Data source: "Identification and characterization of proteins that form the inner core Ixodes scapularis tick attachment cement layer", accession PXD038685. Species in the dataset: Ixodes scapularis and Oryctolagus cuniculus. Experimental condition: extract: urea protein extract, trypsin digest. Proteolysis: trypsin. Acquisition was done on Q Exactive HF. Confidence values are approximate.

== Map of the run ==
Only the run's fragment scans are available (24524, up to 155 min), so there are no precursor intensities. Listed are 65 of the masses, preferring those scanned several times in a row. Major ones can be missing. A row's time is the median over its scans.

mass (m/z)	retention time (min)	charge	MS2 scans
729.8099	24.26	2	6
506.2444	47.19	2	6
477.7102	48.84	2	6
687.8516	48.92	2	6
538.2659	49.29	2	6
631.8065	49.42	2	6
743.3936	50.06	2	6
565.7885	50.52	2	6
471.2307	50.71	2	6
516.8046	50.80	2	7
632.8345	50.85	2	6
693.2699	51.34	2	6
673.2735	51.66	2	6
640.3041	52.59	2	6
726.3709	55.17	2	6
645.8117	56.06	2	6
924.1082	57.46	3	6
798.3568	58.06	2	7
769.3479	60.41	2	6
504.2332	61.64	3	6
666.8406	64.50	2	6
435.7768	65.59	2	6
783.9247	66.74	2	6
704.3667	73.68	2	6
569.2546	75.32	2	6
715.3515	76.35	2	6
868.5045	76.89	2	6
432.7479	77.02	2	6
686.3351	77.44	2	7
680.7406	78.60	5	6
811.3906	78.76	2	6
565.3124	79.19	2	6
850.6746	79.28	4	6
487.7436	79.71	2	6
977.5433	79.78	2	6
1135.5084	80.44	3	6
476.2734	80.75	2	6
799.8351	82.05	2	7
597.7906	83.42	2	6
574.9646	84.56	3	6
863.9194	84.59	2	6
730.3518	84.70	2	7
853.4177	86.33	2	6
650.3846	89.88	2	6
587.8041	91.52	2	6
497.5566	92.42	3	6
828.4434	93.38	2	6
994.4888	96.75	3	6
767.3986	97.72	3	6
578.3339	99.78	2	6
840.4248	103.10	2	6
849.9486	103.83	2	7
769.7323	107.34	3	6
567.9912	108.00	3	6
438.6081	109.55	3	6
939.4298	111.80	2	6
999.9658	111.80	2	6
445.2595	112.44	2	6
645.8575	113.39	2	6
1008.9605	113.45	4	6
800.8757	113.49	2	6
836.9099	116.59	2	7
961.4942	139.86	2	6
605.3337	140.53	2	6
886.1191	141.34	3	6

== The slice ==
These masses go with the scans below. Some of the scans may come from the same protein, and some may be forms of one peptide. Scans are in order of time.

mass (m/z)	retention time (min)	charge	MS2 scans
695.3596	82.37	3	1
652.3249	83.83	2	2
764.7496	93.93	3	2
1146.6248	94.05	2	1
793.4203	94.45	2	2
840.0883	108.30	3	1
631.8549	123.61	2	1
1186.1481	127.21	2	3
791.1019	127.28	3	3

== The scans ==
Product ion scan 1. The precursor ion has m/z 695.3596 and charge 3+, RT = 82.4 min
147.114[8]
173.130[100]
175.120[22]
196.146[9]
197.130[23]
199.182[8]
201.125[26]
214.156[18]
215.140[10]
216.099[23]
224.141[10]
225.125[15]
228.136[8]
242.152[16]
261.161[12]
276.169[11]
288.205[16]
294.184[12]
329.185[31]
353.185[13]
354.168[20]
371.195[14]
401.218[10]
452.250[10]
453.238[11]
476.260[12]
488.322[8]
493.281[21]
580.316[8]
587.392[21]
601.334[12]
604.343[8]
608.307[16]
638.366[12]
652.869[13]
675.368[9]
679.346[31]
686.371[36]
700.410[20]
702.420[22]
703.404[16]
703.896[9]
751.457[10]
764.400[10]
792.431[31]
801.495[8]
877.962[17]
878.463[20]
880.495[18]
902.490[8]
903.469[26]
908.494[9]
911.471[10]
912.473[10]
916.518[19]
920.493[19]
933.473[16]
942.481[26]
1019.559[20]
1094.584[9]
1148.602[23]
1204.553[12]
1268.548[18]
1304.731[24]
Hits:
1. SIEGYETPYKDVDVVTIR (99%)
Ions assigned: 173.130 a2, 175.120 y1, 201.125 b2, 288.205 y2, 488.322 y4, 587.392 y5, 604.343 y10²⁺, 652.869 y11²⁺, 702.420 y6, 801.495 y7, 877.962 y15²⁺, 878.463 y15²⁺ isotope, 916.518 y8, 933.473 y16-H2O²⁺, 942.481 y16²⁺, 1304.731 y11
Probable second peptide in the scan: QLEVQLADAQFK, 2+, precursor 695.38. Ions: 147.114 y1, 242.152 b2, 294.184 y2, 371.195 b3, 493.281 y4, 608.307 y5, 679.346 y6, 792.431 y7, 920.493 y8, 1019.559 y9, 1148.602 y10

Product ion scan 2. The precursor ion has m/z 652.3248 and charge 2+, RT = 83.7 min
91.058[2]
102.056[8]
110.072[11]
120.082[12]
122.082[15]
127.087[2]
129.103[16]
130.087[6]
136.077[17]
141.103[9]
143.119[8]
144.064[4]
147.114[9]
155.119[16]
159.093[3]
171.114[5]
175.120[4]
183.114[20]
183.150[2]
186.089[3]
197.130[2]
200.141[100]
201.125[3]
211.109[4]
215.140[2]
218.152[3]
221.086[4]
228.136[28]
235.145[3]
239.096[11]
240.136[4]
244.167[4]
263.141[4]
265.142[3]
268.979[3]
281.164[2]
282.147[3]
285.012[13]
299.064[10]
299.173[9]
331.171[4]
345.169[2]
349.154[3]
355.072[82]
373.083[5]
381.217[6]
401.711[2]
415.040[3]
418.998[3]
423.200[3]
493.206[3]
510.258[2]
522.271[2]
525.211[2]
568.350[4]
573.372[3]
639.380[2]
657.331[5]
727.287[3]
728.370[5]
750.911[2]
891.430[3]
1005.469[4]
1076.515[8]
Hits:
1. NIANYAFEYAK (99%)
Ions assigned: 102.056 immonium E, 120.082 immonium F, 129.103 y1-H2O, 130.087 y1-NH3, 136.077 immonium Y, 147.114 y1, 186.089 int. AN, 200.141 a2, 201.125 y2-NH3, 211.109 b2-NH3, 218.152 y2, 228.136 b2, 281.164 b3-H2O, 282.147 b3-NH3, 299.173 b3, 349.154 int. ANY, 381.217 y3, 510.258 y4, 657.331 y5, 728.370 y6, 891.430 y7, 1005.469 y8, 1076.515 y9

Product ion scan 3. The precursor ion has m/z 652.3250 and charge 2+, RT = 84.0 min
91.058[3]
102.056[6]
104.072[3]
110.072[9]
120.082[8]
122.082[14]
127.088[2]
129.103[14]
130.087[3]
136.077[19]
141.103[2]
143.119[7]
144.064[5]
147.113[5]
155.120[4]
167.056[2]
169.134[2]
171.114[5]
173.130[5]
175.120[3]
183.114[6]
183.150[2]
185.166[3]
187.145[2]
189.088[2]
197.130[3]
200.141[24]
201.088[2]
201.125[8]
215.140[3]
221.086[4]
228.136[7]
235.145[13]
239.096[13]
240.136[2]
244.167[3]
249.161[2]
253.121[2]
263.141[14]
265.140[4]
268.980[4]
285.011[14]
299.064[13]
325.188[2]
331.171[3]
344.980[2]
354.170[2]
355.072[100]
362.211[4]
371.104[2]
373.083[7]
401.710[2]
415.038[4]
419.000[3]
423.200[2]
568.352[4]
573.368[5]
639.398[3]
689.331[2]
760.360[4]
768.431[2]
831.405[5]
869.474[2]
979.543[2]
Hits:
1. NIANYAFEYAK (60%)
Ions assigned: 102.056 immonium E, 120.082 immonium F, 129.103 y1-H2O, 130.087 y1-NH3, 136.077 immonium Y, 147.113 y1, 200.141 a2, 201.125 y2-NH3, 228.136 b2

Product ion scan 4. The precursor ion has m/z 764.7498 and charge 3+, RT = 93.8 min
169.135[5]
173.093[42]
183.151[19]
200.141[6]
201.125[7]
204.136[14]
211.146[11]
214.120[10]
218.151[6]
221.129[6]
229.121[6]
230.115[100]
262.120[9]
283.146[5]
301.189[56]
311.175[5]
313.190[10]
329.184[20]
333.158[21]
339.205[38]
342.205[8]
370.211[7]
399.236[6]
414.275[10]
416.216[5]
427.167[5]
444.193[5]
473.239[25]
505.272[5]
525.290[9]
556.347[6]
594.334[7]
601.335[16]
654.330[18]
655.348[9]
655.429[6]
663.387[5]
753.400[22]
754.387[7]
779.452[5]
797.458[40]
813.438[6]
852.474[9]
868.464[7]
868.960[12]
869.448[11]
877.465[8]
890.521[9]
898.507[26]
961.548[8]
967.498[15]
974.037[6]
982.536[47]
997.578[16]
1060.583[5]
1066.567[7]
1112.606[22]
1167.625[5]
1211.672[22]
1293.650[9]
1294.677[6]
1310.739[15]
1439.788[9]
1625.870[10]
Hits:
1. TAGVPIQWEVVDVTPVKGPDGK (99%)
Ions assigned: 173.093 b2, 183.151 int. PI-CO, 201.125 int. VT, 204.136 y2, 211.146 int. PI, 229.121 int. EV, 230.115 b3, 301.189 a4, 311.175 b4-H2O, 329.184 b4, 339.205 int. PIQ, 399.236 y8²⁺, 416.216 y4, 444.193 int. QWE, 473.239 y5, 525.290 int. PIQW, 601.335 y6, 654.330 int. PIQWE, 753.400 int. PIQWEV, 779.452 y8-H2O, 797.458 y8, 813.438 y15²⁺, 868.464 y16-H2O²⁺, 868.960 y16-NH3²⁺, 877.465 y16²⁺, 898.507 y9, 982.536 y18²⁺, 997.578 y10, 1060.583 y20²⁺, 1112.606 y11, 1211.672 y12, 1310.739 y13, 1439.788 y14, 1625.870 y15

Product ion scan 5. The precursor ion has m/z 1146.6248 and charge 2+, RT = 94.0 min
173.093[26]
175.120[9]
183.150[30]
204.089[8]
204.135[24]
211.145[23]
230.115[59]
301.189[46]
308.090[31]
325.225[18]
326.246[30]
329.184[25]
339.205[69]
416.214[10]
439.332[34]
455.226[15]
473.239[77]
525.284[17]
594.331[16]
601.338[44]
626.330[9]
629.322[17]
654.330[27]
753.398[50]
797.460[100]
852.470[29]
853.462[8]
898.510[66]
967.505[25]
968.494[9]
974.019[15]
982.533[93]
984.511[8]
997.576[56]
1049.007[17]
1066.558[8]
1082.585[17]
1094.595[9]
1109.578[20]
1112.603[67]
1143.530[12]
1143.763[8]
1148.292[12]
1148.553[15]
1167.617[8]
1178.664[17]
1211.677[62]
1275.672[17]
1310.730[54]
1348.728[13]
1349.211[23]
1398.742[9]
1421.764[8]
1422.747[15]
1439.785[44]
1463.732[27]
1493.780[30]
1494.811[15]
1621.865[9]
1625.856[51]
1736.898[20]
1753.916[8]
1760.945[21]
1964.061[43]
The same neutral mass as scan 4, in a different charge state and at about the same time. The peaks in common include scan 4's y9, y10, y11, y12, y13, y14, y15 and y18²⁺.
Hits:
1. TAGVPIQWEVVDVTPVKGPDGK (99%)
Ions assigned: 173.093 b2, 183.150 int. PI-CO, 204.135 y2, 211.145 int. PI, 230.115 b3, 301.189 a4, 325.225 int. PVK, 329.184 b4, 339.205 int. PIQ, 416.214 y4, 455.226 y5-H2O, 473.239 y5, 525.284 int. PIQW, 594.331 int. PVKGPD, 601.338 y6, 654.330 int. PIQWE, 753.398 int. PIQWEV, 797.460 y8, 853.462 b8, 898.510 y9, 974.019 y18-NH3²⁺, 982.533 y18²⁺, 997.576 y10, 1094.595 y11-H2O, 1112.603 y11, 1211.677 y12, 1310.730 y13, 1421.764 y14-H2O, 1422.747 y14-NH3, 1439.785 y14, 1625.856 y15, 1736.898 y16-NH3, 1753.916 y16, 1964.061 y18

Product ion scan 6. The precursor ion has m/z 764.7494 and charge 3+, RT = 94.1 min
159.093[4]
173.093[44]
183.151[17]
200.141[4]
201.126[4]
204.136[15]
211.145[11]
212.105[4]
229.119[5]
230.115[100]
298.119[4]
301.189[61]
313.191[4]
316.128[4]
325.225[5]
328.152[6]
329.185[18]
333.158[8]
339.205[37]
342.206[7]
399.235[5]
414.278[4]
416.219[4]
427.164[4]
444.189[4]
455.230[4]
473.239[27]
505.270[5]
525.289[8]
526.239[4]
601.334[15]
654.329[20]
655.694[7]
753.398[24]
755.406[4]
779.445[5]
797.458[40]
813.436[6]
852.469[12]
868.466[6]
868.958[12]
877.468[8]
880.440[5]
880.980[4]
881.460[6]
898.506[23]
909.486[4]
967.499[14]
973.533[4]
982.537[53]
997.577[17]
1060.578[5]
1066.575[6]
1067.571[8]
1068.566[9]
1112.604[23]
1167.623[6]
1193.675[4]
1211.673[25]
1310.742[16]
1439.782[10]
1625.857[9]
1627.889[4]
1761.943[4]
The same precursor as scan 4 and at about the same time. The peaks in common include scan 4's y12, y13, y14, y15, y15²⁺, y16²⁺, y18²⁺ and y20²⁺.
Hits:
1. TAGVPIQWEVVDVTPVKGPDGK (99%)
Ions assigned: 159.093 immonium W, 173.093 b2, 183.151 int. PI-CO, 201.126 int. VT, 204.136 y2, 211.145 int. PI, 212.105 b3-H2O, 229.119 int. EV, 230.115 b3, 301.189 a4, 325.225 int. PVK, 329.185 b4, 339.205 int. PIQ, 399.235 y8²⁺, 416.219 y4, 444.189 int. QWE, 455.230 y5-H2O, 473.239 y5, 525.289 int. PIQW, 601.334 y6, 654.329 int. PIQWE, 753.398 int. PIQWEV, 779.445 y8-H2O, 797.458 y8, 813.436 y15²⁺, 868.466 y16-H2O²⁺, 868.958 y16-NH3²⁺, 877.468 y16²⁺, 898.506 y9, 973.533 y18-H2O²⁺, 982.537 y18²⁺, 997.577 y10, 1060.578 y20²⁺, 1112.604 y11, 1211.673 y12, 1310.742 y13, 1439.782 y14, 1625.857 y15

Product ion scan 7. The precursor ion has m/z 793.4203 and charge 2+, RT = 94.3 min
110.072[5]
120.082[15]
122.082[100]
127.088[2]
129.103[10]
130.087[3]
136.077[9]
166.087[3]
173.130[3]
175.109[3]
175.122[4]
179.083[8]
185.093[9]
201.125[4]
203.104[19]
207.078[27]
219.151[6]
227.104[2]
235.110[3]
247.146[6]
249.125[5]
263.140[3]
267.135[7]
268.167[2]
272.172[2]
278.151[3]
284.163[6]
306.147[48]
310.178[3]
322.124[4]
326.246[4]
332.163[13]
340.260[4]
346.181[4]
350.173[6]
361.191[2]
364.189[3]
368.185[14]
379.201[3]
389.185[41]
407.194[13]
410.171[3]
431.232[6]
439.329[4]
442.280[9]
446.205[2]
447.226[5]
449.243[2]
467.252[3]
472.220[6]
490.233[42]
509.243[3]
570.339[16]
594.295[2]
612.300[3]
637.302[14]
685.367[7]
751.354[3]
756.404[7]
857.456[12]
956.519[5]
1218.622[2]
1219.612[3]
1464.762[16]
Hits: not identified

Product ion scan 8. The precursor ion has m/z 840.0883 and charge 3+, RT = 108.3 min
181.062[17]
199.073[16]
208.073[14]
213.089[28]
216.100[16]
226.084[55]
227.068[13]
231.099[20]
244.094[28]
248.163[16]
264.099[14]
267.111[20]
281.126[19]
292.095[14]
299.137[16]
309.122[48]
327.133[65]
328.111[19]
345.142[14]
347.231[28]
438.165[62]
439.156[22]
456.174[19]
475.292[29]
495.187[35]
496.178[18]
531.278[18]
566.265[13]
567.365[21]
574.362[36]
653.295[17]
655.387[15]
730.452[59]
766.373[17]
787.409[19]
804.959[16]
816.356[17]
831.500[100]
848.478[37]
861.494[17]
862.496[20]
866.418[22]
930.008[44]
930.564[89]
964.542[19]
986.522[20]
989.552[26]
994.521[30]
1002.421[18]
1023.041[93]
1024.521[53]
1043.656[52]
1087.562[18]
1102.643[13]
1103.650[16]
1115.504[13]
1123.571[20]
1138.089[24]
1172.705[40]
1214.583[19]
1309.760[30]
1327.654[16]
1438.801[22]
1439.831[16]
Hits:
1. ENTEGEYSGIEHEIVTGVVQSIK (99%)
Ions assigned: 213.089 int. TE-H2O, 216.100 a2, 226.084 b2-H2O, 227.068 b2-NH3, 231.099 int. TE, 244.094 b2, 267.111 int. EH, 327.133 b3-H2O, 345.142 b3, 347.231 y3, 456.174 b4-H2O, 475.292 y4, 574.362 y5, 655.387 y12²⁺, 730.452 y7, 804.959 y15²⁺, 831.500 y8, 848.478 y16²⁺, 930.008 y17²⁺, 930.564 y9, 994.521 y18²⁺, 1023.041 y19²⁺, 1043.656 y10, 1087.562 y20²⁺, 1138.089 y21²⁺, 1172.705 y11, 1309.760 y12, 1438.801 y13

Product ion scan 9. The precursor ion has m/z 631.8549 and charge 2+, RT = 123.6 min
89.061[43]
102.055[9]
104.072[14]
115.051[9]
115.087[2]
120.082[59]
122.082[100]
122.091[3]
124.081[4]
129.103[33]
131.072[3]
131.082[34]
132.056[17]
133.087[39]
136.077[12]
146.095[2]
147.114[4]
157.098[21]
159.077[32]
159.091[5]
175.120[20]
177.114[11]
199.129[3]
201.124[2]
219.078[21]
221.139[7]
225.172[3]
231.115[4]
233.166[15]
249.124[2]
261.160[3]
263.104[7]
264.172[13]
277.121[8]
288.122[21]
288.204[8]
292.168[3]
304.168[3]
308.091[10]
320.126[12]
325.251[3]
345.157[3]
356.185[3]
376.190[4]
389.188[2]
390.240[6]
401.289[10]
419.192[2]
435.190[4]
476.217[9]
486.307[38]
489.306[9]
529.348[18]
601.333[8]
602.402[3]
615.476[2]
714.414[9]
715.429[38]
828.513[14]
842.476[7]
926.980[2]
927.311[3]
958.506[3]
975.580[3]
Hits:
1. SAEFLWQLLR (99%)
Ions assigned: 102.055 immonium E, 120.082 immonium F, 131.082 a2, 159.077 b2, 159.091 immonium W, 175.120 y1, 288.122 b3, 288.204 y2, 401.289 y3, 435.190 b4, 529.348 y4, 715.429 y5, 828.513 y6, 975.580 y7

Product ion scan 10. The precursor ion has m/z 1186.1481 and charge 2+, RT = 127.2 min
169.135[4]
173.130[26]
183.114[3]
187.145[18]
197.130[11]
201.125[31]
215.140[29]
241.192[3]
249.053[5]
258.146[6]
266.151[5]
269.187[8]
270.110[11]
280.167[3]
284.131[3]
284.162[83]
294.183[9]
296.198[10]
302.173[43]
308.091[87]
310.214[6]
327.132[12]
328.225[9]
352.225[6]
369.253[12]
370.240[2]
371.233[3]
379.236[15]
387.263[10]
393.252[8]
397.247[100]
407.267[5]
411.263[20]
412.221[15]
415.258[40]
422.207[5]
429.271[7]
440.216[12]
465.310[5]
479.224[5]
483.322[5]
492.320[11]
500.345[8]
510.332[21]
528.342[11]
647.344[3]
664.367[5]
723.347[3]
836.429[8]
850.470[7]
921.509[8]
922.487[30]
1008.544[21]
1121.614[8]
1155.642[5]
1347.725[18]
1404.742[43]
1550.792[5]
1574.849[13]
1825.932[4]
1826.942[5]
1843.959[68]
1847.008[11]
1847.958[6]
Hits:
1. TVTLIPGDGIGPEISASVQEIFK (99%)
Ions assigned: 173.130 a2, 183.114 b2-H2O, 187.145 int. TL-CO, 197.130 int. TL-H2O, 201.125 b2, 215.140 int. TL, 258.146 int. ASV, 270.110 int. PGD, 284.162 b3-H2O, 294.183 y2, 302.173 b3, 310.214 int. TLI-H2O, 327.132 int. PGDG, 328.225 int. TLI, 387.263 a4, 397.247 b4-H2O, 407.267 y3, 415.258 b4, 440.216 int. PGDGI, 500.345 a5, 510.332 b5-H2O, 528.342 b5, 647.344 y5-NH3, 664.367 y5, 850.470 y7, 921.509 y8, 922.487 y18²⁺, 1008.544 y9, 1347.725 y12, 1404.742 y13, 1574.849 y15, 1825.932 y18-H2O, 1826.942 y18-NH3, 1843.959 y18

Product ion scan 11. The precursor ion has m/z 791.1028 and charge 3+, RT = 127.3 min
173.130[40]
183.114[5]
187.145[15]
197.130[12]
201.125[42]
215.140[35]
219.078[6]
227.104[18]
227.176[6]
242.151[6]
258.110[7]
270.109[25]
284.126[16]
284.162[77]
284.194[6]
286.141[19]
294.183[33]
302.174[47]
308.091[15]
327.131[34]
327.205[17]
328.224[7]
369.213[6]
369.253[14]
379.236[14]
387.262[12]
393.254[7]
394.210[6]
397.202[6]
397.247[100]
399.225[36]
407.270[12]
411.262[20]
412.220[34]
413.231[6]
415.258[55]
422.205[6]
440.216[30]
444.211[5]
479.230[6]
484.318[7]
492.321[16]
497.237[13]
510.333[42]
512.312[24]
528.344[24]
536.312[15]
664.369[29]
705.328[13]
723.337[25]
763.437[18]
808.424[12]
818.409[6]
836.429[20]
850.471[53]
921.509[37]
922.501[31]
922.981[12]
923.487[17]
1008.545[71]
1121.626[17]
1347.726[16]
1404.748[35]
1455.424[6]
The same neutral mass as scan 10, at another charge and at about the same time. Shared peaks include that scan's y2, y3, y5, y7, y8, y9, y12 and y13.
Hits:
1. TVTLIPGDGIGPEISASVQEIFK (99%)
Ions assigned: 173.130 a2, 183.114 b2-H2O, 187.145 int. TL-CO, 197.130 int. TL-H2O, 201.125 b2, 215.140 int. TL, 227.104 int. PE, 227.176 int. LI, 258.110 int. QE, 270.109 int. PGD, 284.126 int. GPE, 284.162 b3-H2O, 286.141 int. DGI, 294.183 y2, 302.174 b3, 327.131 int. PGDG, 328.224 int. TLI, 387.262 a4, 397.247 b4-H2O, 407.270 y3, 415.258 b4, 440.216 int. PGDGI, 444.211 int. SVQE, 497.237 int. PGDGIG, 510.333 b5-H2O, 528.344 b5, 536.312 y4, 664.369 y5, 763.437 y6, 850.471 y7, 921.509 y8, 1008.545 y9, 1121.626 b12, 1347.726 y12, 1404.748 y13

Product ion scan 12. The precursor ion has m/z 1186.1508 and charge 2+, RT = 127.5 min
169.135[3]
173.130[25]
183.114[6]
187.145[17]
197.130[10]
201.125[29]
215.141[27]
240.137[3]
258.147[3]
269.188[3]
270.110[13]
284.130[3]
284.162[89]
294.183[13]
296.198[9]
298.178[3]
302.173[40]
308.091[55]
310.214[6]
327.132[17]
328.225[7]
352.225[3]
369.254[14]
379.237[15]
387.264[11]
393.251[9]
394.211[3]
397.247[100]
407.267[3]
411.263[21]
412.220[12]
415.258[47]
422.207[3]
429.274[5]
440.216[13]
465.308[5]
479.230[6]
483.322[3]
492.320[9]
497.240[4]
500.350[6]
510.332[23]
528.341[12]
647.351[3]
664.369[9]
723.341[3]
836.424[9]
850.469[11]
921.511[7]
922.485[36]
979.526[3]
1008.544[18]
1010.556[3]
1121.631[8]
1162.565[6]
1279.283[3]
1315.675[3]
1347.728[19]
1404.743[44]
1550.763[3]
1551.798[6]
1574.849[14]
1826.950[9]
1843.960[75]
Same neutral mass as scan 11, in a different charge state and at about the same time. The peaks in common include scan 11's y2, y3, y5, y7, y8, y9, y12 and y13.
Hits:
1. TVTLIPGDGIGPEISASVQEIFK (99%)
Ions assigned: 173.130 a2, 183.114 b2-H2O, 187.145 int. TL-CO, 197.130 int. TL-H2O, 201.125 b2, 215.141 int. TL, 240.137 int. ASV-H2O, 258.147 int. ASV, 270.110 int. PGD, 284.162 b3-H2O, 294.183 y2, 302.173 b3, 310.214 int. TLI-H2O, 327.132 int. PGDG, 328.225 int. TLI, 387.264 a4, 397.247 b4-H2O, 407.267 y3, 415.258 b4, 440.216 int. PGDGI, 497.240 int. PGDGIG, 500.350 a5, 510.332 b5-H2O, 528.341 b5, 647.351 y5-NH3, 664.369 y5, 850.469 y7, 921.511 y8, 922.485 y18²⁺, 1008.544 y9, 1121.631 b12, 1347.728 y12, 1404.743 y13, 1574.849 y15, 1826.950 y18-NH3, 1843.960 y18

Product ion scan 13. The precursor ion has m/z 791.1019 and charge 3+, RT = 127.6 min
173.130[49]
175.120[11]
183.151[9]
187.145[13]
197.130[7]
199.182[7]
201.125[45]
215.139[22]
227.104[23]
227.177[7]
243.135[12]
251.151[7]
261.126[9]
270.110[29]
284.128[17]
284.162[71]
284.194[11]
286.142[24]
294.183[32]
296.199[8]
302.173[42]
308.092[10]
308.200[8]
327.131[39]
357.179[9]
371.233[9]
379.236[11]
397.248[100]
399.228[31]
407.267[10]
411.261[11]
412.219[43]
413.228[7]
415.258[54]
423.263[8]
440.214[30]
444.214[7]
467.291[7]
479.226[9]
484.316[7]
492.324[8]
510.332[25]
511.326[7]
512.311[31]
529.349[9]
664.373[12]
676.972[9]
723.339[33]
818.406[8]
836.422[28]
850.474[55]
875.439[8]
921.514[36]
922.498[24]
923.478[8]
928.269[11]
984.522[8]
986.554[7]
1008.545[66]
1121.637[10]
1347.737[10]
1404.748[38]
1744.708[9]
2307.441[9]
Same neutral mass as scan 10, at another charge and at about the same time. Shared peaks include scan 10's y2, y3, y5, y7, y8, y9, y12 and y13.
Hits:
1. TVTLIPGDGIGPEISASVQEIFK (99%)
Ions assigned: 173.130 a2, 187.145 int. TL-CO, 197.130 int. TL-H2O, 199.182 int. LI-CO, 201.125 b2, 215.139 int. TL, 227.104 int. PE, 227.177 int. LI, 243.135 int. EI, 270.110 int. PGD, 284.128 int. GPE, 284.162 b3-H2O, 286.142 int. DGI, 294.183 y2, 302.173 b3, 327.131 int. PGDG, 357.179 int. VQE, 397.248 b4-H2O, 407.267 y3, 415.258 b4, 440.214 int. PGDGI, 444.214 int. SVQE, 510.332 b5-H2O, 664.373 y5, 850.474 y7, 921.514 y8, 1008.545 y9, 1121.637 b12, 1347.737 y12, 1404.748 y13

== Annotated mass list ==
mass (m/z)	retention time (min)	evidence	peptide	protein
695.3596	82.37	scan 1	SIEGYETPYKDVDVVTIR	Isocitrate dehydrogenase [NAD] subunit, mitochondrial (B7PHM9)
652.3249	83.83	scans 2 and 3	NIANYAFEYAK	Isocitrate dehydrogenase [NAD] subunit, mitochondrial (B7PHM9)
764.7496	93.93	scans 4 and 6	TAGVPIQWEVVDVTPVKGPDGK	Isocitrate dehydrogenase [NAD] subunit, mitochondrial (B7PHM9)
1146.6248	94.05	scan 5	TAGVPIQWEVVDVTPVKGPDGK	Isocitrate dehydrogenase [NAD] subunit, mitochondrial (B7PHM9)
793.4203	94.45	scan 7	no label	-
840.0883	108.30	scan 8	ENTEGEYSGIEHEIVTGVVQSIK	a variant or close relative of Isocitrate dehydrogenase [NAD] subunit, mitochondrial (B7PHM9)
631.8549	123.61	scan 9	SAEFLWQLLR	RpL17
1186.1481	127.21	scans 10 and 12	TVTLIPGDGIGPEISASVQEIFK	Isocitrate dehydrogenase [NAD] subunit, mitochondrial (B7PHM9)
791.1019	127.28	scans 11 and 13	TVTLIPGDGIGPEISASVQEIFK	Isocitrate dehydrogenase [NAD] subunit, mitochondrial (B7PHM9)

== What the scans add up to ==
- Scans 1, 2, 4, 5, 6, 8, 10, 11, 12 and 13: 5 peptides of Isocitrate dehydrogenase [NAD] subunit, mitochondrial (IscW_ISCW004116, B7PHM9) or of its close relatives. Scan 3 may belong here too.